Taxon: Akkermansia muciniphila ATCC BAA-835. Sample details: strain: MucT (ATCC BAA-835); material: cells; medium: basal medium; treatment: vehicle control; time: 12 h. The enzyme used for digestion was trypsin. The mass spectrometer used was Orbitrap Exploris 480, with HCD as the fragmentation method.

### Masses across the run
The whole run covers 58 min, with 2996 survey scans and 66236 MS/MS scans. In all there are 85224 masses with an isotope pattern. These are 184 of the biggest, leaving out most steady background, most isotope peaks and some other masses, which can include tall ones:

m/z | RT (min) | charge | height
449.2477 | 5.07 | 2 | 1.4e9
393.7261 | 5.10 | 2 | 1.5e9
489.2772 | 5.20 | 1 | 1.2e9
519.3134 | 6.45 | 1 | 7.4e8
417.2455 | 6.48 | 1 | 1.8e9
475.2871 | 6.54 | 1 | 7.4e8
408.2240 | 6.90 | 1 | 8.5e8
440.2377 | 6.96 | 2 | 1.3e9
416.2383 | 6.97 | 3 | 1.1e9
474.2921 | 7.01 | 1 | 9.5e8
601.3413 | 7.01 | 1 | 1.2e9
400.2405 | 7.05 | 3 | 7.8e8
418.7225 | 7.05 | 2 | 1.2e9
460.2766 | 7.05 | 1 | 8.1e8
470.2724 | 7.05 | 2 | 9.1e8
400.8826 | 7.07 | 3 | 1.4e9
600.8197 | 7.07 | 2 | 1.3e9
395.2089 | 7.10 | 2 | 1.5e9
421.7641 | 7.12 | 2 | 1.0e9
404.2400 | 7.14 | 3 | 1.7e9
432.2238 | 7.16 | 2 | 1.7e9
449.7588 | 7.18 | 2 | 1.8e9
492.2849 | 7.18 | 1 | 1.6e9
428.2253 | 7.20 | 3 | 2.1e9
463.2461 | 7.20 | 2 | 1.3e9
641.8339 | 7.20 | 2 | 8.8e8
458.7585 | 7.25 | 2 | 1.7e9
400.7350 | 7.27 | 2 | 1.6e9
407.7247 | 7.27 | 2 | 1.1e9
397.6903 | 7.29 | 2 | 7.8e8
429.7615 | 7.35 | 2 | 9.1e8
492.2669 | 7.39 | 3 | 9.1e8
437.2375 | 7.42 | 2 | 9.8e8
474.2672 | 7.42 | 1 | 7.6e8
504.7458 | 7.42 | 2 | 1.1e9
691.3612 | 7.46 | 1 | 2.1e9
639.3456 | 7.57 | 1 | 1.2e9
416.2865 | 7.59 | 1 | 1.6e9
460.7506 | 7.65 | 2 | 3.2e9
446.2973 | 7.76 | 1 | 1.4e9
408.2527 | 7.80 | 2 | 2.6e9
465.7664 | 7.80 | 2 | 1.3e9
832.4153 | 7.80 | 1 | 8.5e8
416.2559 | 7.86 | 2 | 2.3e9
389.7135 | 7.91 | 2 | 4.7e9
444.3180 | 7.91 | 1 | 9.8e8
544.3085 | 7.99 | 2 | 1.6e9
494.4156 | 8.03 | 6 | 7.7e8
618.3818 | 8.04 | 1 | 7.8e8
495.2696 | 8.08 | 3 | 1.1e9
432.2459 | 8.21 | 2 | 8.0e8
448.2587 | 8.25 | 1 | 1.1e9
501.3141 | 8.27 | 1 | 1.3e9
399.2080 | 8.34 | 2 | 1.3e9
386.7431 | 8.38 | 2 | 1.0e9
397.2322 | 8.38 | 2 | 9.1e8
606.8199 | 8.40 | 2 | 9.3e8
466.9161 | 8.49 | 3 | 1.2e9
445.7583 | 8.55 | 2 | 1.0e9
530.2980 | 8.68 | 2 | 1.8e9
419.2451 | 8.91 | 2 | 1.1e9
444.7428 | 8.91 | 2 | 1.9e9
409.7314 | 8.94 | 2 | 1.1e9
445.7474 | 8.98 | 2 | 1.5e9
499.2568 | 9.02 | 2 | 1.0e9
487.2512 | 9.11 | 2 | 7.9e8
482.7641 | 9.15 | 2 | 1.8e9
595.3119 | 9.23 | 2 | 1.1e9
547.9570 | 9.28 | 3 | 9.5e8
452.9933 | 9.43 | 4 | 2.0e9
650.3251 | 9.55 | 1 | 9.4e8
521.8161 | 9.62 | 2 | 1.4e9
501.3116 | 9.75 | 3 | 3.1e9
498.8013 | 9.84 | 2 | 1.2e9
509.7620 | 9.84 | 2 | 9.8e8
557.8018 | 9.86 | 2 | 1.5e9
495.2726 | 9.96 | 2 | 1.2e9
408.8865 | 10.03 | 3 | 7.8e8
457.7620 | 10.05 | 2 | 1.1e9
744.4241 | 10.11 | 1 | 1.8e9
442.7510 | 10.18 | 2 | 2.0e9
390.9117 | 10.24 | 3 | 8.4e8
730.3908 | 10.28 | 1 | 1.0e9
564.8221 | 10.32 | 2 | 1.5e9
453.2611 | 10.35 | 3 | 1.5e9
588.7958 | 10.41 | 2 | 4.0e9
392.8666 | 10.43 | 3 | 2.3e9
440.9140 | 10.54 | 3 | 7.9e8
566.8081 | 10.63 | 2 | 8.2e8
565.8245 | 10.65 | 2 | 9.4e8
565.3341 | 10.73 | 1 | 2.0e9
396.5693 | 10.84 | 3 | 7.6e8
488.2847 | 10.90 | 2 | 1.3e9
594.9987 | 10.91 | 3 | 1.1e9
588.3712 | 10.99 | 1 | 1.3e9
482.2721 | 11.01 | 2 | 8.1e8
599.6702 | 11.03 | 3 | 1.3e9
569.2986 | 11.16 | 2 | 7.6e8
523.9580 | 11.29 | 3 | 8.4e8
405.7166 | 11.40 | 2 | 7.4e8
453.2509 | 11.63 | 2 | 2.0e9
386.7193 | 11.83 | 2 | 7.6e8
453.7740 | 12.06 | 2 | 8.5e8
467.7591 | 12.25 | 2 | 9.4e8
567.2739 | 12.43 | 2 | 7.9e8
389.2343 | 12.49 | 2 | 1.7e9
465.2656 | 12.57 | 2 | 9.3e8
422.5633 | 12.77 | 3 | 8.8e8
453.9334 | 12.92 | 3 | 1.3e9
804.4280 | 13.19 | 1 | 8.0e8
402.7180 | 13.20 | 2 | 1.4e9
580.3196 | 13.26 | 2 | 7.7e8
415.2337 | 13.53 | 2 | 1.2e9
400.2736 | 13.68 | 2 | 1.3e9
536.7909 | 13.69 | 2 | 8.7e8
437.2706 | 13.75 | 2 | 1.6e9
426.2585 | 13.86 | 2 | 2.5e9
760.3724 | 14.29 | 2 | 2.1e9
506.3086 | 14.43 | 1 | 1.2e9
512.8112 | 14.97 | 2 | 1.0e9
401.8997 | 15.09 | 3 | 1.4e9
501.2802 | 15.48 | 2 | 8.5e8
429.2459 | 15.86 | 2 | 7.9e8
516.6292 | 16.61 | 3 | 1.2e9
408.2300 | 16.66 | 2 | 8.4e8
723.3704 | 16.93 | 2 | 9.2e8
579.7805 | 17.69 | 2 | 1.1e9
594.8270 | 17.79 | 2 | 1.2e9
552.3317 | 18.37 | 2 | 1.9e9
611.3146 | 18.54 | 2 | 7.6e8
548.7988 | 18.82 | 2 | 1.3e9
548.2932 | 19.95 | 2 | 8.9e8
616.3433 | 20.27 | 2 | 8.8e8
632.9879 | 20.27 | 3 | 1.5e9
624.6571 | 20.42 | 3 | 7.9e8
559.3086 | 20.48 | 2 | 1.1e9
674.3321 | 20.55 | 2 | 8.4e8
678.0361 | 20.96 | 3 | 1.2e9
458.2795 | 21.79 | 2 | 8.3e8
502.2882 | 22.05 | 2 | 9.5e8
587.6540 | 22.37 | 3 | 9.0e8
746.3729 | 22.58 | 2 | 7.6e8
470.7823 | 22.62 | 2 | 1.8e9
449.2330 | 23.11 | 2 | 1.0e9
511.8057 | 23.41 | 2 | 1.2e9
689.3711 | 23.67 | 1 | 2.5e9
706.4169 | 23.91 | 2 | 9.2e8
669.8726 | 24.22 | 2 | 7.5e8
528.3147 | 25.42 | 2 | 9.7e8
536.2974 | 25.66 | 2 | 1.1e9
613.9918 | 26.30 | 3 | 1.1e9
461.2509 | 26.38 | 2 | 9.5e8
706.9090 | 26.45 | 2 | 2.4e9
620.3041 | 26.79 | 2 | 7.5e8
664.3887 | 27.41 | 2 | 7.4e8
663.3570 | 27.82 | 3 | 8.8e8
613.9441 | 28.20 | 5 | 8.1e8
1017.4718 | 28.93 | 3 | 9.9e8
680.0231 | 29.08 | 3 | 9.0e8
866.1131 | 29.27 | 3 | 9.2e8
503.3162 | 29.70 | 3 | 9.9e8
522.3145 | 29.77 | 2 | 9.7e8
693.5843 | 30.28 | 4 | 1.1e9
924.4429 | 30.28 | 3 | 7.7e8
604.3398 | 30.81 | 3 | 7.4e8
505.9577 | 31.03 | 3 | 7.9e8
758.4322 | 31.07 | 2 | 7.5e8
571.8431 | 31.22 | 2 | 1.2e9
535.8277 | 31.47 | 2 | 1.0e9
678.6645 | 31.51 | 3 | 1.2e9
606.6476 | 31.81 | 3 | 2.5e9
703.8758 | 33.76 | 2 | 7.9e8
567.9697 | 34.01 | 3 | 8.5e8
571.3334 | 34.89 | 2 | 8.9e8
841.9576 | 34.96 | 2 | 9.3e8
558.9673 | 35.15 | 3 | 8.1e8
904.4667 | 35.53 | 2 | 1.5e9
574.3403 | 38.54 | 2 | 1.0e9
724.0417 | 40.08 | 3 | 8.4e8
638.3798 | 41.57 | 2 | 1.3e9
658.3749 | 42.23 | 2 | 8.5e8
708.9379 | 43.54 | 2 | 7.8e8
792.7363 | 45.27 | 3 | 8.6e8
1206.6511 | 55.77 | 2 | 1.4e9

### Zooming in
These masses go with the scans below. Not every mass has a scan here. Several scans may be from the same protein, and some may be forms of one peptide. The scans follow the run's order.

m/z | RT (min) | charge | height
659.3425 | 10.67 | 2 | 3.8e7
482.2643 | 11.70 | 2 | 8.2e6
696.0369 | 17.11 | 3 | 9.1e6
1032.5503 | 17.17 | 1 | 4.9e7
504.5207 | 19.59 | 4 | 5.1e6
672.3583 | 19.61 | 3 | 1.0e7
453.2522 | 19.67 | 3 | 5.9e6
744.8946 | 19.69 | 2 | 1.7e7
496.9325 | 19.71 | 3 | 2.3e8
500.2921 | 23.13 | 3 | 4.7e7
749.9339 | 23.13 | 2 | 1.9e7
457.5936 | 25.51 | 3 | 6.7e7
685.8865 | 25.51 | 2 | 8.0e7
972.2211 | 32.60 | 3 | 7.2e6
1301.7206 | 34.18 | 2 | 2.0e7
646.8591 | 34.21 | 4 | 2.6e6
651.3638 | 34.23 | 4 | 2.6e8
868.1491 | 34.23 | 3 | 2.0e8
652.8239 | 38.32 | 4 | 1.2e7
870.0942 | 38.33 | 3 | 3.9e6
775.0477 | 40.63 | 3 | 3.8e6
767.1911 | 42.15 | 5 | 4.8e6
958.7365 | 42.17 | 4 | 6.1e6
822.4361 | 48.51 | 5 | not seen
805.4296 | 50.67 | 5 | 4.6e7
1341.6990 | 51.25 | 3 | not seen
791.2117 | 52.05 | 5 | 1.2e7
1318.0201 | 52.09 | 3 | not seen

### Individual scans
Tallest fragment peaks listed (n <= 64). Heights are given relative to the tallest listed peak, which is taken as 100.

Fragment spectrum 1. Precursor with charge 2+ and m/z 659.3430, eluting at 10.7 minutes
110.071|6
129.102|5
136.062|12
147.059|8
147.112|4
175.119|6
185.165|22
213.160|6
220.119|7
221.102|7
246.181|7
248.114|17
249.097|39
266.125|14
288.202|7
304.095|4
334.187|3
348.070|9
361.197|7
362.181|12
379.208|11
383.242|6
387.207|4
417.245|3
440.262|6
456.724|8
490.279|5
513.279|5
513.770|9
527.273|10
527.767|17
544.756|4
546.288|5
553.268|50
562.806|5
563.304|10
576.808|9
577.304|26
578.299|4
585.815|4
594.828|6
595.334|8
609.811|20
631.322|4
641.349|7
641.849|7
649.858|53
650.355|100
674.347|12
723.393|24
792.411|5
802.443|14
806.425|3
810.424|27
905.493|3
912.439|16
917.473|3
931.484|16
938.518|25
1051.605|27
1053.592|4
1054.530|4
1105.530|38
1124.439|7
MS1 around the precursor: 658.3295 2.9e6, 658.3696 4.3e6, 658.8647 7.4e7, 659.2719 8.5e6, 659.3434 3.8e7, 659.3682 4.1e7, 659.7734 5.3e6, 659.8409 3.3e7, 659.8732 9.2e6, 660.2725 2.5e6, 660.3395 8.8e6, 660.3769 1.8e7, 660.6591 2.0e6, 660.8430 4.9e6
Ranking:
- VIC[Propionamide]EKQEELR, tentative
- VLC[Propionamide]EKQEELR, tentative
These differ only by I and L, which have the same mass.
Source protein: Polyribonucleotide nucleotidyltransferase (pnp, B2UNA9)
Explained peaks, taking the likeliest candidate:
553.27	y8 2+
1105.53	y8
185.17	a2
609.81	y9 2+
931.48	y7
802.44	y6
674.35	y5
288.20	y2
213.16	b2
175.12	y1
546.29	y4
387.21	b3
544.76	y8-NH3 2+
417.25	y3

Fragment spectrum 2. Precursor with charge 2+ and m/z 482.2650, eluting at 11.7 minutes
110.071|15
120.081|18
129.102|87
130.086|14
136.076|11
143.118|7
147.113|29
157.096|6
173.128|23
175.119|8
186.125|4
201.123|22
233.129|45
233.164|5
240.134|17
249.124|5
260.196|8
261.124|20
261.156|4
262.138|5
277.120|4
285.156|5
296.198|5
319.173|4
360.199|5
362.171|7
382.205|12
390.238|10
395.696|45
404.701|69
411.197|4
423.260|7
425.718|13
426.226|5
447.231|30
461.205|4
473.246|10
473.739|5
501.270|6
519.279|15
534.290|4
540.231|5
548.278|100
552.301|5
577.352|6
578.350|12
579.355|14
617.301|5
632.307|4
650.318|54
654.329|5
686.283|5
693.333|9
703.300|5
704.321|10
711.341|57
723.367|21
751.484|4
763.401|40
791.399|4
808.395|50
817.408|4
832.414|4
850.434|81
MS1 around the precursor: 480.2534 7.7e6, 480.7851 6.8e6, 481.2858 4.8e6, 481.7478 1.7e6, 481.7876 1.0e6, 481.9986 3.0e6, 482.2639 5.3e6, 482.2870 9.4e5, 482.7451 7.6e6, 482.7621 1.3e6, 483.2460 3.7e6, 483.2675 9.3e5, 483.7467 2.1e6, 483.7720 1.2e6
Ranking:
- ISIMEKDK, confident
Source protein: Polyribonucleotide nucleotidyltransferase (pnp, B2UNA9)
Explained peaks:
129.10	y1-H2O
850.43	y7
650.32	y5
763.40	y6
147.11	y1
173.13	a2
201.12	b2
519.28	y4
130.09	y1-NH3
425.72	y7 2+
382.21	y6 2+
390.24	y3
501.27	y4-H2O
296.20	b3-H2O
262.14	y2
817.41	b7
632.31	y5-H2O
461.21	internal SIME

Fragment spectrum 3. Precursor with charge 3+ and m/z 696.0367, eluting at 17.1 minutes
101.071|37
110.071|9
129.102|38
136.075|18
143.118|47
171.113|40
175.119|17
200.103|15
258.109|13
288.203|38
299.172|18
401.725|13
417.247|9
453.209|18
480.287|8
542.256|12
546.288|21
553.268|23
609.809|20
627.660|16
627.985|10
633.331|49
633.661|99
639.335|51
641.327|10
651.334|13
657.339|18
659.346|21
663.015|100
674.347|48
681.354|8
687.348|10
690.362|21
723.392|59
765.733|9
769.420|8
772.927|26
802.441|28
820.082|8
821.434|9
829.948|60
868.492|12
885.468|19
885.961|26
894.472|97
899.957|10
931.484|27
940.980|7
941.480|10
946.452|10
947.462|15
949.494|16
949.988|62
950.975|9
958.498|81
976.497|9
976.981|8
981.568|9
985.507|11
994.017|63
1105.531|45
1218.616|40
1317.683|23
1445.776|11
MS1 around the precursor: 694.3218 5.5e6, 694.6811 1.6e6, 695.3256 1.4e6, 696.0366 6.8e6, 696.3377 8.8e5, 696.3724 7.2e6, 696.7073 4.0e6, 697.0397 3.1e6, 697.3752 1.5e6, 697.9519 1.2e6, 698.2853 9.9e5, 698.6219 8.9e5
Ranking:
- VAQENVKVIC[Propionamide]EKQEELR, fairly confident
Source protein: Polyribonucleotide nucleotidyltransferase (pnp, B2UNA9)
Explained peaks:
663.02	y16 3+
894.47	y14 2+
958.50	y15 2+
994.02	y16 2+
949.99	y15-NH3 2+
829.95	y13 2+
723.39	y11 2+
639.34	y15 3+
674.35	y5
143.12	a2
1105.53	y8
171.11	b2
1218.62	y9
288.20	y2
101.07	immonium Q
802.44	y6
931.48	y7
885.96	y14-NH3 2+
772.93	y12 2+
553.27	y8 2+
1317.68	y10
659.35	y10 2+
690.36	precursor-NH3 3+
546.29	y4
609.81	y9 2+
885.47	y14-H2O 2+
299.17	b3
175.12	y1
949.49	y15-H2O 2+
200.10	internal AQ
401.73	y6 2+
258.11	internal QE
542.26	b5
868.49	b8
1445.78	y11
985.51	y16-NH3 2+
899.96	b15 2+
641.33	b6
981.57	b9
417.25	y3
821.43	y13-NH3 2+
769.42	b7

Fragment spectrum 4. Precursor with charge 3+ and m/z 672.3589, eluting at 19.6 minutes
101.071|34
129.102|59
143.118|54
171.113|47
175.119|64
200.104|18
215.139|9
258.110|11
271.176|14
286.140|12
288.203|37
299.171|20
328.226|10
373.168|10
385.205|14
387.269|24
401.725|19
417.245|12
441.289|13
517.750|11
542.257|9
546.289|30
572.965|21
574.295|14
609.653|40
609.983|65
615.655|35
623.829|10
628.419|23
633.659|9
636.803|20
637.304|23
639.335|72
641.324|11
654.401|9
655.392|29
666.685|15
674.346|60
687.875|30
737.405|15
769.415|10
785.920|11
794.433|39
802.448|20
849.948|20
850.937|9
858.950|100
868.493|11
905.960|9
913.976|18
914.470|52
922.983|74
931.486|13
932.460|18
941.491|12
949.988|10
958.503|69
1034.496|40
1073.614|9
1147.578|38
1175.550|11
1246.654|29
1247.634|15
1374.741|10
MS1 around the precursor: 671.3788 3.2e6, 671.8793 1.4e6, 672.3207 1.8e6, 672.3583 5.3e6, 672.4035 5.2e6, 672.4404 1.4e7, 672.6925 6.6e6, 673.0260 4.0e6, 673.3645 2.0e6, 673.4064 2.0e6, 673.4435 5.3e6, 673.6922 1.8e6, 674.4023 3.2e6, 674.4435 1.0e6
Relative to scan 3, the neutral mass is about 71.03 Da lighter. Shared peaks include scan 3's y1, y2, y3, y4, y5, y6, y6 2+ and y7. Moved by the same mass, divided by the ion's charge: scan 3's y8 to 1034.50, y8 2+ to 517.75, y9 to 1147.58, y9 2+ to 574.30, y10 to 1246.65.
Ranking:
- VAQENVKVICEKQEELR, confident
Source protein: Polyribonucleotide nucleotidyltransferase (pnp, B2UNA9)
Explained peaks:
858.95	y14 2+
922.98	y15 2+
639.34	y16 3+
958.50	y16 2+
175.12	y1
674.35	y5
143.12	a2
171.11	b2
1034.50	y8
794.43	y13 2+
1147.58	y9
288.20	y2
615.66	y15 3+
101.07	immonium Q
687.88	y11 2+
546.29	y4
1246.65	y10
849.95	y14-H2O 2+
299.17	b3
802.45	y6
401.73	y6 2+
913.98	y15-H2O 2+
200.10	internal AQ
666.69	precursor-NH3 3+
737.41	y12 2+
574.30	y9 2+
271.18	a3
931.49	y7
417.25	y3
258.11	internal QE
868.49	b8
785.92	y13-NH3 2+
517.75	y8 2+
641.32	b6
1374.74	y11
949.99	y16-NH3 2+
769.42	b7
623.83	y10 2+
542.26	b5

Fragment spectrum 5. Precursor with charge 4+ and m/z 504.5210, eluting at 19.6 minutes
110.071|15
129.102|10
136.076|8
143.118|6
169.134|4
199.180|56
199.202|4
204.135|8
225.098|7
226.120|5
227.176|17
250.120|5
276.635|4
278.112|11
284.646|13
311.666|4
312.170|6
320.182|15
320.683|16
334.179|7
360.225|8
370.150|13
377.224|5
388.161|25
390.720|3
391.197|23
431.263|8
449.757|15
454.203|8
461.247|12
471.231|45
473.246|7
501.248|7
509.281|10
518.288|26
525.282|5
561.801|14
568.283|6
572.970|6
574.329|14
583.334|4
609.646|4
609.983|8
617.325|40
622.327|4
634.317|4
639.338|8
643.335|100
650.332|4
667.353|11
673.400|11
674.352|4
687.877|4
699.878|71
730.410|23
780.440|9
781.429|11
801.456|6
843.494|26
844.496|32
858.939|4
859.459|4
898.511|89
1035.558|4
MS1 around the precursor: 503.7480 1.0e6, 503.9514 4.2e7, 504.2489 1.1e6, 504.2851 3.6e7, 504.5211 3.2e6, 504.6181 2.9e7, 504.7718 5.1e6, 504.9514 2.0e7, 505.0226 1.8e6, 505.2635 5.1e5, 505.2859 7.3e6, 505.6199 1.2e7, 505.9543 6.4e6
Same neutral mass as scan 4, in a different charge state and at about the same time. The peaks in common include scan 4's y5, y11 2+, y14 2+ and y16 3+.
Ranking:
- VAQENVKVICEKQEELR, fairly confident
Source protein: Polyribonucleotide nucleotidyltransferase (pnp, B2UNA9)
Explained peaks:
639.34	y16 3+
572.97	y14 3+
143.12	a2
674.35	y5
858.94	y14 2+
687.88	y11 2+

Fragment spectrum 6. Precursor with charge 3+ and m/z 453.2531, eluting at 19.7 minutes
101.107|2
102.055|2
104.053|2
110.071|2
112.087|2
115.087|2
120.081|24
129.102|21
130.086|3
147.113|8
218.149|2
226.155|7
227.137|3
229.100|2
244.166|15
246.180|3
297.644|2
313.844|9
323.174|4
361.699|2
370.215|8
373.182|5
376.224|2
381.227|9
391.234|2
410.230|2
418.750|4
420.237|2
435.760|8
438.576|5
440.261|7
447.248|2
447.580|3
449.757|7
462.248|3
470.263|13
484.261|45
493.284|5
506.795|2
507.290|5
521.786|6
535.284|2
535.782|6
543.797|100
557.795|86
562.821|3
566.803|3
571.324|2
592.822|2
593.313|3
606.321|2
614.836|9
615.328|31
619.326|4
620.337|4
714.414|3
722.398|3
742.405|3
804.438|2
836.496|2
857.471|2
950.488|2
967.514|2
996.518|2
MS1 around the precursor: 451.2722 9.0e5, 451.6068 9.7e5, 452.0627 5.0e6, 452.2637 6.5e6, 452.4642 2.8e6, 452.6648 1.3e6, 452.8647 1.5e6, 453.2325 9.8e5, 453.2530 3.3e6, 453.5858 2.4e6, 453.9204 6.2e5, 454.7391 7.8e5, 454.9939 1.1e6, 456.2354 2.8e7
Ranking:
- TDRPLRPMFPK, confident
Source protein: Polyribonucleotide nucleotidyltransferase (pnp, B2UNA9)
Explained peaks:
557.80	b9 2+
484.26	b8 2+
120.08	immonium F
129.10	y1-H2O
244.17	y2
381.23	y9 3+
370.22	b6 2+
147.11	y1
226.16	y2-H2O
373.18	b3
493.28	y8 2+
620.34	y10-NH3 2+
619.33	y5
130.09	y1-NH3
447.58	precursor-NH3 3+
562.82	y9-NH3 2+
722.40	b6-NH3
227.14	y2-NH3
742.41	internal PLRPMF
391.23	y3
410.23	b7-NH3 2+
950.49	b8-NH3
606.32	b10 2+
104.05	immonium M
361.70	b6-NH3 2+
112.09	immonium R-NH3
447.25	precursor-H2O 3+
229.10	internal PM
967.51	b8
101.11	immonium K

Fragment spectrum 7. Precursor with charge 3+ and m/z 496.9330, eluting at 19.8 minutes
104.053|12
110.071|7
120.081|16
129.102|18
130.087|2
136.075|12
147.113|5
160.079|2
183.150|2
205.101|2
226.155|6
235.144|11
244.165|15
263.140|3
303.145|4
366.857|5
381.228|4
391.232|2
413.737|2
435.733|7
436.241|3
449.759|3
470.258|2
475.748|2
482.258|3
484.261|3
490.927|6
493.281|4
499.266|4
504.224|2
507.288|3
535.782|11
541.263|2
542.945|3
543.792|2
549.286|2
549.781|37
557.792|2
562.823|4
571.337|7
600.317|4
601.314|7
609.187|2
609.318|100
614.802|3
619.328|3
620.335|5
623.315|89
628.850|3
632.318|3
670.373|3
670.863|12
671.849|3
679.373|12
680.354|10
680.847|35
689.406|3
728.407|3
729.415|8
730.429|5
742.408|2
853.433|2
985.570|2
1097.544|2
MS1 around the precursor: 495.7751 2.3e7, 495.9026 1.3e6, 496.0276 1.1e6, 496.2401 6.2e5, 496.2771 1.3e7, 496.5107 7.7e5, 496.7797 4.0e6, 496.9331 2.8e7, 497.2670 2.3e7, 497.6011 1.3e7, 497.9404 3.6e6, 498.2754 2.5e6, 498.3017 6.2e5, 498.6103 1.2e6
Against scan 6, this peptide measures about 131.04 Da heavier. Shared peaks include that scan's y1, y2, y3, y5, y8 2+ and y9 3+. Moved by the same mass, divided by the ion's charge: that scan's b3 to 504.22 (b4 here), b6 2+ to 435.73 (b7 2+ here), b8 2+ to 549.78 (b9 2+ here), b9 2+ to 623.32 (b10 2+ here).
Ranking:
- MTDRPLRPMFPK, confident
Source protein: Polyribonucleotide nucleotidyltransferase (pnp, B2UNA9)
Explained peaks:
623.32	b10 2+
549.78	b9 2+
129.10	y1-H2O
120.08	immonium F
244.17	y2
670.86	y11-NH3 2+
679.37	y11 2+
104.05	immonium M
571.34	y9 2+
435.73	b7 2+
226.16	y2-H2O
490.93	precursor-H2O 3+
620.34	y10-NH3 2+
147.11	y1
562.82	y9-NH3 2+
381.23	y9 3+
493.28	y8 2+
484.26	b8 2+
619.33	y5
614.80	b10-NH3 2+
670.37	y11-H2O 2+
628.85	y10 2+
504.22	b4
475.75	b8-NH3 2+
391.23	y3
853.43	b7-NH3
985.57	y8
742.41	internal PLRPMF
541.26	b9-NH3 2+
130.09	y1-NH3
205.10	a2

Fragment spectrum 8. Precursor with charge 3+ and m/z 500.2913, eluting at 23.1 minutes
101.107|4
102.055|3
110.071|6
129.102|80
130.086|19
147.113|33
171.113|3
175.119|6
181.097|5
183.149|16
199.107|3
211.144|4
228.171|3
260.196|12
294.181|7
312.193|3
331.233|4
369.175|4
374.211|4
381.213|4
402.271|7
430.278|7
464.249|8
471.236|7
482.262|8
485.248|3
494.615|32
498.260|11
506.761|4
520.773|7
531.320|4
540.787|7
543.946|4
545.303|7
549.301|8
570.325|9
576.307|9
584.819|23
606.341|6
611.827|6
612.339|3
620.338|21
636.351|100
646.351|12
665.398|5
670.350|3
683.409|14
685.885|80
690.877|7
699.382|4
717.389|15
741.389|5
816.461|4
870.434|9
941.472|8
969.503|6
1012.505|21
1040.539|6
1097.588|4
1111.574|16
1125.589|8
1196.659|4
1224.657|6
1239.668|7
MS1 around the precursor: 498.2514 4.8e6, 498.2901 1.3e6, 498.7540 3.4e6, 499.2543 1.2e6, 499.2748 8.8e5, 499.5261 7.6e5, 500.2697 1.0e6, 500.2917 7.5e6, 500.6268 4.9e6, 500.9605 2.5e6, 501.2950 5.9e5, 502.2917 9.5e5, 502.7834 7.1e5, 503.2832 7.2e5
Ranking:
- KVGALRDEVEAAIK, confident
Source protein: Polyribonucleotide nucleotidyltransferase (pnp, B2UNA9)
Explained peaks:
636.35	y12 2+
685.89	y13 2+
129.10	y1-H2O
147.11	y1
494.62	precursor-NH3 3+
584.82	b11 2+
620.34	b12 2+
130.09	y1-NH3
260.20	y2
576.31	b11-NH3 2+
549.30	b10 2+
1239.67	b12
540.79	b10-NH3 2+
402.27	y4
611.83	b12-NH3 2+
331.23	y3
1097.59	b10
1196.66	y11-H2O
101.11	a1
211.14	b2-NH3
102.06	immonium E
228.17	b2
Likely also present: SGKTPVLVATDIAAR [z=3] - y1 175.12, y4 430.28, y5 545.30, b6 570.33, y6 646.35, b7 683.41, y7 717.39, y8 816.46

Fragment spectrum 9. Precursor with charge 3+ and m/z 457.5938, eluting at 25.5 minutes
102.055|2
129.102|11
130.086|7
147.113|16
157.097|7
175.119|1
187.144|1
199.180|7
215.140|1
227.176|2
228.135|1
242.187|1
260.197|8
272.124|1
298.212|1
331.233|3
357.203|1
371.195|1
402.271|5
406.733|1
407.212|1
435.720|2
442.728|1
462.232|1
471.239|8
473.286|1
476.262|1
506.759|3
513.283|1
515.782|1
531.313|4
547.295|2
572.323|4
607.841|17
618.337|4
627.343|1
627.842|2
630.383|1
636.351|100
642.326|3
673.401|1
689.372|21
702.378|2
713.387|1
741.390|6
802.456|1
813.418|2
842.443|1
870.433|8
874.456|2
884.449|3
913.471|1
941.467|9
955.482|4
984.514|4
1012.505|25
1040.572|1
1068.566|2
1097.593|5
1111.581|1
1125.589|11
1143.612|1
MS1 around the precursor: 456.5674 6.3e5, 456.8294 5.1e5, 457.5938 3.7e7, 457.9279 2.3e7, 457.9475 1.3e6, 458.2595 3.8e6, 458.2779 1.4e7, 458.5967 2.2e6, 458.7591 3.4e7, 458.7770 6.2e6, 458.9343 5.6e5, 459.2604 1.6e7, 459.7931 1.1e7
Compared with scan 8, this peptide measures about 128.09 Da lighter. Shared peaks include scan 8's y1, y2, y3, y4 and y12 2+. Moved by the same mass: that scan's b12 to 1111.58 (b11 here).
Ranking:
- VGALRDEVEAAIK, confident
Source protein: Polyribonucleotide nucleotidyltransferase (pnp, B2UNA9)
Explained peaks:
636.35	y12 2+
607.84	y11 2+
147.11	y1
129.10	a2
260.20	y2
130.09	y1-NH3
157.10	b2
741.39	b7
402.27	y4
572.32	y10 2+
531.31	y5
331.23	y3
627.84	y12-NH3 2+
102.06	immonium E
874.46	y8
1111.58	b11
630.38	y6
371.20	b7 2+
627.34	y12-H2O 2+
272.12	internal EAA
242.19	y2-H2O
228.14	b3
515.78	y9 2+
Likely also present: LIAAAFGPR [z=2] - y1 175.12, b2 227.18, b3 298.21, y4 476.26, y5 547.30, y6 618.34, y7 689.37, y8 802.46

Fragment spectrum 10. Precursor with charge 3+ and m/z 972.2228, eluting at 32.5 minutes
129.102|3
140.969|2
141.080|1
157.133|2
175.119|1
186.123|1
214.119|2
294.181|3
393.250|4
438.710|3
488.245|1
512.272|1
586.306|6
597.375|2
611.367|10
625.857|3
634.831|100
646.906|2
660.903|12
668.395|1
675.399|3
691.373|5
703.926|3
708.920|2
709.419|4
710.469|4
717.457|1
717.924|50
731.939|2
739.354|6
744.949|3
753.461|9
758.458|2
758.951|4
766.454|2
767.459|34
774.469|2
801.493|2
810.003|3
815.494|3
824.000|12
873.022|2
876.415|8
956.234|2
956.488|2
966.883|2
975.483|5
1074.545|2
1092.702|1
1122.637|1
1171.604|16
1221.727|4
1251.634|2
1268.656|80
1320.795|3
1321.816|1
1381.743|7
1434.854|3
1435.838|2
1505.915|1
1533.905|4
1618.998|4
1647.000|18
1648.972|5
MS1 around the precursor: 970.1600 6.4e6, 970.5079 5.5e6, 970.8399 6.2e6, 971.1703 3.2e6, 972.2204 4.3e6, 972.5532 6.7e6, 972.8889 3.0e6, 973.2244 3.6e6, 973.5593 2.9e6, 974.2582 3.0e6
Ranking:
- ALKQLRPLTAEVNVLPPVVHGSAMFAR, confident
Source protein: Polyribonucleotide nucleotidyltransferase (pnp, B2UNA9)
Explained peaks:
634.83	y12 2+
1268.66	y12
717.92	b13 2+
767.46	b14 2+
1647.00	b15
1171.60	y11
824.00	b15 2+
660.90	b12 2+
611.37	b11 2+
876.42	y8
1381.74	y13
739.35	y7
586.31	y11 2+
691.37	y13 2+
975.48	y9
1221.73	b11
1619.00	a15
710.47	b6
709.42	b13-NH3 2+
1533.91	b14
758.95	b14-NH3 2+
393.25	internal PPVV
1434.85	b13
1320.80	b12
438.71	y8 2+
294.18	internal PPV
815.49	b15-NH3 2+
214.12	internal VN
758.46	b14-H2O 2+
157.13	a2
1074.55	y10
1251.63	y12-NH3
708.92	b13-H2O 2+
488.25	y9 2+
186.12	internal VN-CO
175.12	y1
1505.92	a14
512.27	internal PLTAE

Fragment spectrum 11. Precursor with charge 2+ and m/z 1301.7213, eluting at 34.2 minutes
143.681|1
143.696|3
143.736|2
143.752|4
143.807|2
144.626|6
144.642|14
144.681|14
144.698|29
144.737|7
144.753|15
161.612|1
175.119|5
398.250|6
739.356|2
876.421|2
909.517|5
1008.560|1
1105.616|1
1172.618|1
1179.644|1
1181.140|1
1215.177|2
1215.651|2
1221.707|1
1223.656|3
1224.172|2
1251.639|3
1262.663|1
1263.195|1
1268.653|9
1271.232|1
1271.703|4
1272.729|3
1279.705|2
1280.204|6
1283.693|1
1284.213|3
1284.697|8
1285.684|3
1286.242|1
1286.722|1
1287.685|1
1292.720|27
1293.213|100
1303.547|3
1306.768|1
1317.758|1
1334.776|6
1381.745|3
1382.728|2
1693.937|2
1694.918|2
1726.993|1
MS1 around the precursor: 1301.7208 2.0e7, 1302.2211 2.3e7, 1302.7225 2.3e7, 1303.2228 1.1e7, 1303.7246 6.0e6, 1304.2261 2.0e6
Relative to scan 10, the neutral mass is about 312.22 Da lighter. Recurring here: scan 10's y1, y7, y8, y12 and y13. Shifted by that mass: that scan's b6 to 398.25 (b3 here), b11 to 909.52 (b8 here), b14 to 1221.71 (b11 here), b15 to 1334.78 (b12 here).
Ranking:
- QLRPLTAEVNVLPPVVHGSAMFAR, fairly confident
Source protein: Polyribonucleotide nucleotidyltransferase (pnp, B2UNA9)
Explained peaks:
1293.21	precursor-NH3 2+
1292.72	precursor-H2O 2+
1268.65	y12
398.25	b3
1334.78	b12
175.12	y1
909.52	b8
1251.64	y12-NH3
1381.75	y13
876.42	y8
1693.94	y16
739.36	y7
1317.76	b12-NH3
1172.62	y22-NH3 2+
1221.71	b11
1726.99	b16
1181.14	y22 2+
1105.62	b21 2+

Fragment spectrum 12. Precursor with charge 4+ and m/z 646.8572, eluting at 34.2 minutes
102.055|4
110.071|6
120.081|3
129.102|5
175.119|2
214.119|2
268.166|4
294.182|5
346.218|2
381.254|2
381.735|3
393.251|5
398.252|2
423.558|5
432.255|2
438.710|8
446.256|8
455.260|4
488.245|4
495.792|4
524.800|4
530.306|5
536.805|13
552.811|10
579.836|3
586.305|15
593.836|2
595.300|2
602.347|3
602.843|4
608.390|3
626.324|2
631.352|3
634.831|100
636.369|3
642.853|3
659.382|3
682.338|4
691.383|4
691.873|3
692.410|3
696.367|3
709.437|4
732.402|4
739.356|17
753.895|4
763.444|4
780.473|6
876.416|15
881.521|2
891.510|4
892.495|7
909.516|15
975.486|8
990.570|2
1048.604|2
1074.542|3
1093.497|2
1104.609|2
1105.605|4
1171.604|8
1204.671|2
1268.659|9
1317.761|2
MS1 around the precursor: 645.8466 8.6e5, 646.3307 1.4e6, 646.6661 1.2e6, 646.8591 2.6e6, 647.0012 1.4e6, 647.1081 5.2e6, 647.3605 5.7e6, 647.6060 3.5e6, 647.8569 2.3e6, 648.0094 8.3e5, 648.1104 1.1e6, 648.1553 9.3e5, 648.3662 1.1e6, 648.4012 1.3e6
Ranking: unknown

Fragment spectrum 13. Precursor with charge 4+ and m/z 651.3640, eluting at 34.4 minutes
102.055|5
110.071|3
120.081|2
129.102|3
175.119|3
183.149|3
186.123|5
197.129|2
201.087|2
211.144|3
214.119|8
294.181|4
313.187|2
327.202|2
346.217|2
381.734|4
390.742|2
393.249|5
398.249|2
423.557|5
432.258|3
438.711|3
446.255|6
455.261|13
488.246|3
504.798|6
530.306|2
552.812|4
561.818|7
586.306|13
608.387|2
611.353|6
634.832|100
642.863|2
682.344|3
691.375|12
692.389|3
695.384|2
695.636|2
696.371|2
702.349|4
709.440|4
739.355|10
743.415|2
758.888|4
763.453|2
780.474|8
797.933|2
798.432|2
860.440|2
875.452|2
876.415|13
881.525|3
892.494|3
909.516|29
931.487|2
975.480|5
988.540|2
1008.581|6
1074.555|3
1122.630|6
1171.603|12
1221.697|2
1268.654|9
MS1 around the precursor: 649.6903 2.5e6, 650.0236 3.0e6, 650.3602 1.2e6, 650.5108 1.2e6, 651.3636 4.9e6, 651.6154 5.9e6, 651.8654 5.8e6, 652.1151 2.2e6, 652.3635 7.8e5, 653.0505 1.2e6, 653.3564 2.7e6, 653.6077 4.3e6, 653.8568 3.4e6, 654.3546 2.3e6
Same neutral mass as scan 11, in a different charge state and at about the same time. Recurring here: that scan's b3, b8, b11, y1, y7, y8 and y12.
Ranking:
- QLRPLTAEVNVLPPVVHGSAMFAR, confident
Source protein: Polyribonucleotide nucleotidyltransferase (pnp, B2UNA9)
Explained peaks:
634.83	y12 2+
909.52	b8
586.31	y11 2+
876.42	y8
455.26	b8 2+
691.38	y13 2+
1171.60	y11
739.36	y7
1268.65	y12
214.12	internal VN
780.47	b7
561.82	b10 2+
1122.63	b10
446.26	b8-H2O 2+
1008.58	b9
504.80	b9 2+
611.35	b11 2+
975.48	y9
186.12	internal VN-CO
423.56	y12 3+
393.25	internal PPVV
102.06	immonium E
552.81	b10-H2O 2+
294.18	internal PPV
381.73	b7-H2O 2+
709.44	b6
1074.56	y10
438.71	y8 2+
183.15	internal PL-CO
110.07	immonium H
211.14	internal PL
881.53	a8
488.25	y9 2+
892.49	b8-NH3
175.12	y1
798.43	y15 2+ isotope
763.45	b7-NH3
327.20	internal NVL
313.19	internal VNV
797.93	y15 2+
390.74	b7 2+
1221.70	b11
120.08	immonium F
197.13	internal PV
201.09	internal AE
398.25	b3
530.31	internal PPVVH
608.39	b5
346.22	b6-H2O 2+

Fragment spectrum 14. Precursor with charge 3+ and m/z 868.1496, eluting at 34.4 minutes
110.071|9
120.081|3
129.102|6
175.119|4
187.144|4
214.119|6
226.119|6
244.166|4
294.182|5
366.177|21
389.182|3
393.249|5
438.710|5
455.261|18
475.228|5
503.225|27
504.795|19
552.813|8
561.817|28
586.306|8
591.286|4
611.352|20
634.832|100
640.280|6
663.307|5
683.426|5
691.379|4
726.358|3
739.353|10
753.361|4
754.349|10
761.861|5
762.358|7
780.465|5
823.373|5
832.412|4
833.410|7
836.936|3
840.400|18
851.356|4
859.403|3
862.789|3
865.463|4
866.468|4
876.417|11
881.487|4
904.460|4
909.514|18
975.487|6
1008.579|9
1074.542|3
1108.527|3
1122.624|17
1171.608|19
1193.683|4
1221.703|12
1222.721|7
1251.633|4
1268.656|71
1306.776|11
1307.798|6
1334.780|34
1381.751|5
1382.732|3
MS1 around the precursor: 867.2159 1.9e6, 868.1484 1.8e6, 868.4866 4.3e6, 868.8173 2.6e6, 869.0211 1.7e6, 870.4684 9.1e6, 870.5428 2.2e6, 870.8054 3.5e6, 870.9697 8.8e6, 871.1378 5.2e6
Same neutral mass as scan 13, at another charge and at about the same time. Shared peaks include scan 13's y8 2+, y9, y10, y11, y11 2+, y12, y12 2+ and y13 2+.
Ranking:
- QLRPLTAEVNVLPPVVHGSAMFAR, confident
Source protein: Polyribonucleotide nucleotidyltransferase (pnp, B2UNA9)
Explained peaks:
634.83	y12 2+
1268.66	y12
1334.78	b12
561.82	b10 2+
611.35	b11 2+
1171.61	y11
504.80	b9 2+
455.26	b8 2+
909.51	b8
1122.62	b10
1221.70	b11
1306.78	a12
876.42	y8
739.35	y7
1008.58	b9
110.07	immonium H
552.81	b10-H2O 2+
586.31	y11 2+
214.12	internal VN
975.49	y9
1381.75	y13
393.25	internal PPVV
294.18	internal PPV
780.47	b7
438.71	y8 2+
691.38	y13 2+
175.12	y1
1251.63	y12-NH3
120.08	immonium F
1074.54	y10

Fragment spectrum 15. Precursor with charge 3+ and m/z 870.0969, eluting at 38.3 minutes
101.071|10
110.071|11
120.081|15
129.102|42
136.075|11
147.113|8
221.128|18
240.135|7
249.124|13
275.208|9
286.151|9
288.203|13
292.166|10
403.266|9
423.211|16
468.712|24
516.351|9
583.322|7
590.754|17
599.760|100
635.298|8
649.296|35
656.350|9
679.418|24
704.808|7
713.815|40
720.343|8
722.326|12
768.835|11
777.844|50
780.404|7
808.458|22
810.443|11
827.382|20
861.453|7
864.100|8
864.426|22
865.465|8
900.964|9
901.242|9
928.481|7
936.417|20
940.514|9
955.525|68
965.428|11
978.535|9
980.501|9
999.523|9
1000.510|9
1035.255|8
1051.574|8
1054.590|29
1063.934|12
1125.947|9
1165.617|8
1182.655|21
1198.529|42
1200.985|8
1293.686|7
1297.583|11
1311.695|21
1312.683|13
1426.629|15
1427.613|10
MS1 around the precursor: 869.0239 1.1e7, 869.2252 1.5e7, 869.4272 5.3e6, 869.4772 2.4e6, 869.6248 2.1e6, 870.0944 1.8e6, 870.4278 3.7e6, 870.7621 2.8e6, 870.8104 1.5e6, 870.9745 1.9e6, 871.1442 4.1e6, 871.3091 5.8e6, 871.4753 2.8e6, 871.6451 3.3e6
Ranking:
- ERHPEATDFDVEQVFEYIQKK, confident
Source protein: Polyribonucleotide nucleotidyltransferase (pnp, B2UNA9)
Explained peaks:
599.76	b10 2+
955.53	y7
777.84	b13 2+
129.10	y1-H2O
713.82	b12 2+
1054.59	y8
468.71	b8 2+
679.42	y5
808.46	y6
864.43	precursor-NH3 3+
1311.70	y10
1182.66	y9
827.38	b14 2+
936.42	b8
590.75	b10-H2O 2+
423.21	b3
120.08	immonium F
1426.63	b12
1297.58	b11
965.43	b16 2+
110.07	immonium H
136.08	immonium Y
768.84	b13-H2O 2+
101.07	immonium Q
403.27	y3
286.15	b2
516.35	y4
275.21	y2
656.35	y10 2+
1165.62	y9-NH3
147.11	y1
720.34	b6
704.81	b12-H2O 2+
583.32	y9-NH3 2+
1293.69	y10-H2O

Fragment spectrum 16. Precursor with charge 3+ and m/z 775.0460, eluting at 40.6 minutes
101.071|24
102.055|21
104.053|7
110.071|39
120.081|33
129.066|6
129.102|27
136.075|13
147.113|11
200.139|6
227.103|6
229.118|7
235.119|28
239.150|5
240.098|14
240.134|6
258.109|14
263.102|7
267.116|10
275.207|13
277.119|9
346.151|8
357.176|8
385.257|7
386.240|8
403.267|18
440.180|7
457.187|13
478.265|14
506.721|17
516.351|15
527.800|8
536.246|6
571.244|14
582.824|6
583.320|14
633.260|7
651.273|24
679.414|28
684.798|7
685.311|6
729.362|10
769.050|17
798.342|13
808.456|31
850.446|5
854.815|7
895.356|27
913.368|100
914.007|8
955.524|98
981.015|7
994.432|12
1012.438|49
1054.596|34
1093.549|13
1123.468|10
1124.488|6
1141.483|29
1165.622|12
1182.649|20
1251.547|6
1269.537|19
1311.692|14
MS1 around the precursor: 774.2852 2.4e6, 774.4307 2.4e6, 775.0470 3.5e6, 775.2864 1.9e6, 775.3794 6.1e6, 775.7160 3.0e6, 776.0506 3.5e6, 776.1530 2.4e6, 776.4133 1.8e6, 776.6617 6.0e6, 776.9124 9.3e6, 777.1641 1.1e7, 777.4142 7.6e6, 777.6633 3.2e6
Against scan 15, this peptide measures about 285.15 Da lighter. Shared peaks include scan 15's y3, y4, y5, y6, y7, y8, y9 and y10. Moved by the same mass, divided by the ion's charge: scan 15's b8 to 651.27 (b6 here), b10 2+ to 457.19 (b8 2+ here), b11 to 1012.44 (b9 here), b12 to 1141.48 (b10 here), b12 2+ to 571.24 (b10 2+ here).
Ranking:
- HPEATDFDVEQVFEYIQKK, confident
Source protein: Polyribonucleotide nucleotidyltransferase (pnp, B2UNA9)
Explained peaks:
913.37	b8
955.52	y7
1012.44	b9
110.07	immonium H
1054.60	y8
120.08	immonium F
808.46	y6
1141.48	b10
235.12	b2
679.41	y5
895.36	b8-H2O
129.10	y1-H2O
651.27	b6
101.07	immonium Q
102.06	immonium E
1182.65	y9
1269.54	b11
403.27	y3
506.72	b9 2+
516.35	y4
1311.69	y10
258.11	internal EQ
478.27	y7 2+
571.24	b10 2+
240.10	internal EQ-H2O
583.32	y9-NH3 2+
136.08	immonium Y
457.19	b8 2+
275.21	y2
798.34	b7
994.43	b9-H2O
1165.62	y9-NH3
147.11	y1
1123.47	b10-H2O
729.36	y18 3+
277.12	internal FE
386.24	y3-NH3
527.80	y8 2+
357.18	internal VEQ
346.15	b3-H2O
633.26	b6-H2O
385.26	y3-H2O
440.18	internal FEY
229.12	internal VE
263.10	internal DF
582.82	y9-H2O 2+
536.25	b5
227.10	internal PE

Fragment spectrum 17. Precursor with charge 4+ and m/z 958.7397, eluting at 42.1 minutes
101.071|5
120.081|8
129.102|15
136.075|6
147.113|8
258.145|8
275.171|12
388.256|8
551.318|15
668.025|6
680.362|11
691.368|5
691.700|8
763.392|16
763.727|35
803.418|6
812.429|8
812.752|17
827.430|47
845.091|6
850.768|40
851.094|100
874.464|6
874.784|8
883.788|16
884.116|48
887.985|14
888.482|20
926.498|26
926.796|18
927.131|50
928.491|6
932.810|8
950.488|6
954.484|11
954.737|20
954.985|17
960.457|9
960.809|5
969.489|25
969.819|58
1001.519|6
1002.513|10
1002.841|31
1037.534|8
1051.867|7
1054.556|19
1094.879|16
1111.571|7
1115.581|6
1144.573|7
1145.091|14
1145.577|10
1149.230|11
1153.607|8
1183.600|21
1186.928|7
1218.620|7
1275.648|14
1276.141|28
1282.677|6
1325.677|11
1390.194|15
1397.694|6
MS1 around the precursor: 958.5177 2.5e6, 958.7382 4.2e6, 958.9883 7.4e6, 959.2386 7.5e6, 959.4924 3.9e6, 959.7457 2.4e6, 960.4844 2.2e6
Ranking:
- VGALRDEVEAAIKERHPEATDFDVEQVFEYIQK, confident
Source protein: Polyribonucleotide nucleotidyltransferase (pnp, B2UNA9)
Explained peaks:
927.13	b25 3+ isotope
884.12	b24 3+ isotope
827.43	y6
850.77	b23 3+
763.73	b21 3+ isotope
1002.84	b27 3+ isotope
1276.14	b23 2+ isotope
926.50	y7
969.49	b9
1183.60	y9
888.48	b16 2+ isotope
954.74	precursor-NH3 4+ isotope
1054.56	y8
926.80	b25 3+
954.99	precursor-NH3 4+ 2nd isotope
883.79	b24 3+
763.39	b21 3+
129.10	a2
551.32	y4
887.99	b16 2+
1275.65	b23 2+
275.17	y2
680.36	y5
954.48	precursor-NH3 4+
1002.51	b27 3+
388.26	y3
1037.53	y8-NH3
147.11	y1
120.08	immonium F
258.15	y2-NH3
691.70	b19 3+ isotope
1111.57	b11
1144.57	b21 2+
1282.68	y10
136.08	immonium Y
1397.69	y11
101.07	immonium Q
691.37	b19 3+

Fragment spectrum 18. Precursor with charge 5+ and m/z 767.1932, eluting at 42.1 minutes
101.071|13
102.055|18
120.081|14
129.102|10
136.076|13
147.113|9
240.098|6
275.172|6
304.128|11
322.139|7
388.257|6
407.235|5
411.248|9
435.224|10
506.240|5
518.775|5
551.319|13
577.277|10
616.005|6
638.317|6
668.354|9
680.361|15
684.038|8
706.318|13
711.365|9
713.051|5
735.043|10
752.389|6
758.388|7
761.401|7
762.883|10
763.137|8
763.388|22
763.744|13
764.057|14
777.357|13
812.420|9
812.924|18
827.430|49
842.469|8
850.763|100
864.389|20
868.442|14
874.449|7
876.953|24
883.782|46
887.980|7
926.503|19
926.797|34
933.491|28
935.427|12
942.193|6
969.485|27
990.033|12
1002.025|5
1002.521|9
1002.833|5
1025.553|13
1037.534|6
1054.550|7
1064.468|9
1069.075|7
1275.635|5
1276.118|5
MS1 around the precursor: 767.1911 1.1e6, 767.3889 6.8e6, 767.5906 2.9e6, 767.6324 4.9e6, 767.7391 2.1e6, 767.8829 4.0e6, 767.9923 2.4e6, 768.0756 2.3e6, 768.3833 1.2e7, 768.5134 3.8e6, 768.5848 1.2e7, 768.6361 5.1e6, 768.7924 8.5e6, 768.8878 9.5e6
The same neutral mass as scan 17, at another charge and at about the same time. Recurring here: scan 17's y1, y2, y3, y4, y5, y6, y7 and y8.
Ranking:
- VGALRDEVEAAIKERHPEATDFDVEQVFEYIQK, fairly confident
Source protein: Polyribonucleotide nucleotidyltransferase (pnp, B2UNA9)
Explained peaks:
850.76	b23 3+
827.43	y6
883.78	b24 3+
926.80	b25 3+
763.39	b21 3+
926.50	y7
102.06	immonium E
680.36	y5
120.08	immonium F
101.07	immonium Q
136.08	immonium Y
551.32	y4
129.10	a2
812.42	b22 3+
147.11	y1
887.98	b16 2+
1054.55	y8
1037.53	y8-NH3
275.17	y2
388.26	y3
518.78	y8-H2O 2+
1275.64	b23 2+

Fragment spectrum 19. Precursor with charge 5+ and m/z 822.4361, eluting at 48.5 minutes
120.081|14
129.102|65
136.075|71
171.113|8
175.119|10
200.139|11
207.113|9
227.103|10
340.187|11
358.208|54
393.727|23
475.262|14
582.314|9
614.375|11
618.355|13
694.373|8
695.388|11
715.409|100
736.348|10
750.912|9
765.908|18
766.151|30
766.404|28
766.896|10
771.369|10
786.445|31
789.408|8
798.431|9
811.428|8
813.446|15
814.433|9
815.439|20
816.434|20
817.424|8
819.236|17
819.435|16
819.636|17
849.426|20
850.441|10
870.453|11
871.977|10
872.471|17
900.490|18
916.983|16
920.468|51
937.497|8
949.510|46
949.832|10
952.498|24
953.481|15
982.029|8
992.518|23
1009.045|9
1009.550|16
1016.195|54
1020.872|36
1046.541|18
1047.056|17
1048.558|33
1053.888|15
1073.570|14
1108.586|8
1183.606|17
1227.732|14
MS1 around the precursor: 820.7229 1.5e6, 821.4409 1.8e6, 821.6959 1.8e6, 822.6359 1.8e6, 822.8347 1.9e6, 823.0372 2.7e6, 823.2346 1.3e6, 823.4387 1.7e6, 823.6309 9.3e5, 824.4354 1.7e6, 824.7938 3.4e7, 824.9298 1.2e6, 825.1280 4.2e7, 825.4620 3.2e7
Ranking:
- RAYELCLAKPELLEIGYEIAGDRIEEAIYAPSKVER, confident
Source protein: Polyribonucleotide nucleotidyltransferase (pnp, B2UNA9)
Explained peaks:
715.41	y6
136.08	immonium Y
1016.20	b27 3+
358.21	y6 2+
920.47	b8
949.51	y8
1020.87	y27 3+
1048.56	b9
786.45	y7
952.50	y17 2+
393.73	y7 2+
992.52	b26 3+
815.44	b14 2+
849.43	b7
1046.54	b18 2+
900.49	b16 2+
872.47	b15 2+ isotope
1183.61	y21 2+
916.98	y16 2+
1009.55	y18 2+ isotope
1053.89	b28 3+
475.26	y8 2+
1073.57	y19 2+
618.36	y5
340.19	internal PEL
200.14	internal AK
227.10	internal PE
736.35	b6
175.12	y1
871.98	b15 2+
1009.05	y18 2+
750.91	b13 2+
582.31	internal PELLE
982.03	b17 2+
171.11	internal IG
694.37	b12 2+
789.41	y21 3+

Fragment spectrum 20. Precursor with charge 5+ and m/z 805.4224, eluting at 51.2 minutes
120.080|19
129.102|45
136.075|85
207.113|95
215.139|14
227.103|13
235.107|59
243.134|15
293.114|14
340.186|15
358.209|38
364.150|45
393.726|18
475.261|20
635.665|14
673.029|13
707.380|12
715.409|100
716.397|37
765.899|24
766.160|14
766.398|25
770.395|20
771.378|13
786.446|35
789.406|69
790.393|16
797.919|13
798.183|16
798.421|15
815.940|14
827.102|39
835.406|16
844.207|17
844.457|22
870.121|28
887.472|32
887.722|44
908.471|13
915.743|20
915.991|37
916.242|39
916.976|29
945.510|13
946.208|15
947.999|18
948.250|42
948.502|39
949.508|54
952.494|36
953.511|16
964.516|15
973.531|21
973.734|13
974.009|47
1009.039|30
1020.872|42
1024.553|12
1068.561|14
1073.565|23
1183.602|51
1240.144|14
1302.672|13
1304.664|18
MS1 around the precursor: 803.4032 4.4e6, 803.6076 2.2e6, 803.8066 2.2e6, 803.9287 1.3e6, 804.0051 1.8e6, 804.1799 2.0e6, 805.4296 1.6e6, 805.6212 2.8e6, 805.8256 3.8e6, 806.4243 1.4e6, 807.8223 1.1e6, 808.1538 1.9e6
Compared with scan 19, this peptide measures about 85.07 Da lighter. Shared peaks include scan 19's y8 2+, y16 2+, y17 2+, y18 2+, y19 2+, y21 2+, y21 3+ and y27 3+. Moved by the same mass: scan 19's b8 to 835.41 (b7 here).
Ranking:
- AYELC[Propionamide]LAKPELLEIGYEIAGDRIEEAIYAPSKVER, leaning
Source protein: Polyribonucleotide nucleotidyltransferase (pnp, B2UNA9), if the peptide is right
Explained peaks:
715.41	y6
207.11	a2
136.08	immonium Y
789.41	y21 3+
235.11	b2
949.51	y8
1183.60	y21 2+
364.15	b3
1020.87	y27 3+
827.10	y22 3+
358.21	y6 2+
952.49	y17 2+
786.45	y7
1009.04	y18 2+
916.98	y16 2+
870.12	y23 3+
1073.57	y19 2+
770.40	y20 3+
475.26	y8 2+
393.73	y7 2+
1304.66	y23 2+
835.41	b7
340.19	internal PEL
243.13	internal EL
215.14	internal EL-CO
1240.14	y22 2+
293.11	internal YE
1302.67	b11
673.03	y18 3+
227.10	internal PE
908.47	y16-NH3 2+
945.51	y25 3+

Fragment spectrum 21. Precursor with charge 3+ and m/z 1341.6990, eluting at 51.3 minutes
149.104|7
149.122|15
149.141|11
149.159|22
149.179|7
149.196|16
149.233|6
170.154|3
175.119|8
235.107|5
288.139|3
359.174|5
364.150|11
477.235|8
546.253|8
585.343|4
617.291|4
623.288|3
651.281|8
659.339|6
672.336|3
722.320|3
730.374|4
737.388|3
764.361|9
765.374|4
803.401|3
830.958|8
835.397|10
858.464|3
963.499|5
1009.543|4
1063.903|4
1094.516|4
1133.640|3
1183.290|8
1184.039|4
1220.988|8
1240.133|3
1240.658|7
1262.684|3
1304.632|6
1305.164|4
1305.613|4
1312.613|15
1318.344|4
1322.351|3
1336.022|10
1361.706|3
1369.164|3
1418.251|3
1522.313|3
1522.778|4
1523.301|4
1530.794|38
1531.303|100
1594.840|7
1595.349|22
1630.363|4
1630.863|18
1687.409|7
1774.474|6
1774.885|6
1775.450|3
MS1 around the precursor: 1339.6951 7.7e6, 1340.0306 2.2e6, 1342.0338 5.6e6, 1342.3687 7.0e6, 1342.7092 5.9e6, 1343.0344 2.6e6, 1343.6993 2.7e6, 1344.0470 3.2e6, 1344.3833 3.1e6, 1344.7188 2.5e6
Ranking:
- AYELC[Propionamide]LAKPELLEIGYEIAGDRIEEAIYAPSKVER, tentative
Source protein: Polyribonucleotide nucleotidyltransferase (pnp, B2UNA9), if the peptide is right
Explained peaks:
1531.30	y27 2+ isotope
1530.79	y27 2+
1595.35	y28 2+ isotope
364.15	b3
1336.02	precursor-NH3 3+
835.40	b7
764.36	b6
830.96	y14 2+
175.12	y1
651.28	b5
477.24	b4
1594.84	y28 2+
235.11	b2
963.50	b8
359.17	internal C[Propionamide]LA
1630.36	y29 2+
1240.13	y22 2+
623.29	a5
1262.68	y11
1133.64	y10

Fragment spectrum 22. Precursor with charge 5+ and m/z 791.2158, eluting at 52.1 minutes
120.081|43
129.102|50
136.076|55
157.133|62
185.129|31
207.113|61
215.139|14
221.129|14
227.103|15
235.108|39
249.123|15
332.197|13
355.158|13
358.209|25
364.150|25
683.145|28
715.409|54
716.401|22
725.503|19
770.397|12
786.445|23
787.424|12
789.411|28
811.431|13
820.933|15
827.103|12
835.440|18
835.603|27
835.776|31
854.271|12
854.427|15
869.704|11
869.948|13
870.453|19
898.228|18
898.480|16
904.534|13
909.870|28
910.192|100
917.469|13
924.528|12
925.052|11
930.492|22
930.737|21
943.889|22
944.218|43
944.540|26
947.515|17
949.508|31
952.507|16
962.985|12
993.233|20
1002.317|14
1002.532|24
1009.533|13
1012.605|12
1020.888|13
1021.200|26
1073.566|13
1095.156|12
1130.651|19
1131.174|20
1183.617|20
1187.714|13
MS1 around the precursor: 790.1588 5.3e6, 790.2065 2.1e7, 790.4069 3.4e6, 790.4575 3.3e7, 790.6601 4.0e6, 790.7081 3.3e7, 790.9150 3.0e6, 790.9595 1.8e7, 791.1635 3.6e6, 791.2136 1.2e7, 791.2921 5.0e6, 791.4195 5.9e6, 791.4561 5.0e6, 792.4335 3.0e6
Against scan 19, the neutral mass is about 156.10 Da lighter. Recurring here: that scan's y6, y6 2+, y7, y8, y17 2+, y19 2+, y21 2+ and y21 3+.
Ranking:
- AYELCLAKPELLEIGYEIAGDRIEEAIYAPSKVER, fairly confident
Source protein: Polyribonucleotide nucleotidyltransferase (pnp, B2UNA9)
Explained peaks:
207.11	a2
136.08	immonium Y
715.41	y6
235.11	b2
949.51	y8
789.41	y21 3+
364.15	b3
358.21	y6 2+
786.45	y7
1183.62	y21 2+
952.51	y17 2+
1073.57	y19 2+
827.10	y22 3+
770.40	y20 3+

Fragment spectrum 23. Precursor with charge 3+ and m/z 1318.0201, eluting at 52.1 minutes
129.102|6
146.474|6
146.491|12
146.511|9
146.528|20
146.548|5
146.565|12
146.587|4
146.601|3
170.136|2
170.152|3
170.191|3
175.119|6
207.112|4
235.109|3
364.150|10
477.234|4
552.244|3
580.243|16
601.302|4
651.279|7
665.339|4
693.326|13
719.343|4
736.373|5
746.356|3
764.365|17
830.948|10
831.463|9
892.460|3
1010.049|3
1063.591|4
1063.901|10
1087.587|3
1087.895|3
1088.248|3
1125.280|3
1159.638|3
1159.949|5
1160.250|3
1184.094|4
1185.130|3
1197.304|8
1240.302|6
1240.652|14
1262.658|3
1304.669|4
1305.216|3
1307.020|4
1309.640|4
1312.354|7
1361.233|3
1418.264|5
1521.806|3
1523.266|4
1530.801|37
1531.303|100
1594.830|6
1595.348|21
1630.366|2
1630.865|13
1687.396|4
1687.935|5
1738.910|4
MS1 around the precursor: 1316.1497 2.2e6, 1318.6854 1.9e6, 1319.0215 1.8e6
Compared with scan 19, this peptide measures about 156.11 Da lighter. The peaks in common include scan 19's y1. Shifted by that mass: that scan's b6 to 580.24 (b5 here), b7 to 693.33 (b6 here), b8 to 764.37 (b7 here), b9 to 892.46 (b8 here).
Ranking:
- AYELCLAKPELLEIGYEIAGDRIEEAIYAPSKVER, fairly confident
Source protein: Polyribonucleotide nucleotidyltransferase (pnp, B2UNA9)
Explained peaks:
1531.30	y27 2+ isotope
1530.80	y27 2+
764.37	b7
580.24	b5
693.33	b6
830.95	y14 2+
364.15	b3
1312.35	precursor-NH3 3+
1594.83	y28 2+
175.12	y1
736.37	a7
207.11	a2
1304.67	y23 2+
477.23	b4
892.46	b8
235.11	b2
1521.81	y27-H2O 2+
746.36	b7-H2O
1630.37	y29 2+

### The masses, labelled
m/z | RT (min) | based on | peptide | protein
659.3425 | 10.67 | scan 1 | VIC[Propionamide]EKQEELR (I or L uncertain) | pnp
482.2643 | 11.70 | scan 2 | ISIMEKDK | pnp
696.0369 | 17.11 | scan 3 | VAQENVKVIC[Propionamide]EKQEELR | pnp
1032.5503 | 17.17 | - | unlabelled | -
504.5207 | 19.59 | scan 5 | VAQENVKVICEKQEELR | pnp
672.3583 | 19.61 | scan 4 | VAQENVKVICEKQEELR | pnp
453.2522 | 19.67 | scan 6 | TDRPLRPMFPK | pnp
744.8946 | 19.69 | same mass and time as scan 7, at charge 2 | MTDRPLRPMFPK | pnp
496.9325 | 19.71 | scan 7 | MTDRPLRPMFPK | pnp
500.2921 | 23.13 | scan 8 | KVGALRDEVEAAIK | pnp
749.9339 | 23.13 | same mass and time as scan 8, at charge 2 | KVGALRDEVEAAIK | pnp
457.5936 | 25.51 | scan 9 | VGALRDEVEAAIK | pnp
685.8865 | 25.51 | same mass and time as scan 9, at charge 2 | VGALRDEVEAAIK | pnp
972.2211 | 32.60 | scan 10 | ALKQLRPLTAEVNVLPPVVHGSAMFAR | pnp
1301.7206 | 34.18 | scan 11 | QLRPLTAEVNVLPPVVHGSAMFAR | pnp
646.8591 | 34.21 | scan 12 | unlabelled | -
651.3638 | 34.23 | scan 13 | QLRPLTAEVNVLPPVVHGSAMFAR | pnp
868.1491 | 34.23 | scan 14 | QLRPLTAEVNVLPPVVHGSAMFAR | pnp
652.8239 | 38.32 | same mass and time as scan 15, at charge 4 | ERHPEATDFDVEQVFEYIQKK | pnp
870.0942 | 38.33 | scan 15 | ERHPEATDFDVEQVFEYIQKK | pnp
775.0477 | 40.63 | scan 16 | HPEATDFDVEQVFEYIQKK | pnp
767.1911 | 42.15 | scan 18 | VGALRDEVEAAIKERHPEATDFDVEQVFEYIQK | pnp
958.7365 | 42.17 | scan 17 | VGALRDEVEAAIKERHPEATDFDVEQVFEYIQK | pnp
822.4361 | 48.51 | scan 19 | RAYELCLAKPELLEIGYEIAGDRIEEAIYAPSKVER | pnp
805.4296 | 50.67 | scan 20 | AYELC[Propionamide]LAKPELLEIGYEIAGDRIEEAIYAPSKVER (uncertain) | pnp, if the peptide is right
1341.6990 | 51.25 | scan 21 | AYELC[Propionamide]LAKPELLEIGYEIAGDRIEEAIYAPSKVER (only a guess) | pnp, if the peptide is right
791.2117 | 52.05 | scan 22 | AYELCLAKPELLEIGYEIAGDRIEEAIYAPSKVER | pnp
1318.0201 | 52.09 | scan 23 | AYELCLAKPELLEIGYEIAGDRIEEAIYAPSKVER | pnp

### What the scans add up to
- Scans 1, 2, 3, 4, 5, 6, 7, 8, 9, 10, 11, 13, 14, 15, 16, 17, 18, 19, 22 and 23: 14 peptides of Polyribonucleotide nucleotidyltransferase (pnp, B2UNA9). These scans cover residues 93-104, 206-222, 230-265, 268-302, 306-313 and 319-345 of its 714 residues. Scans 20 and 21 may belong here too.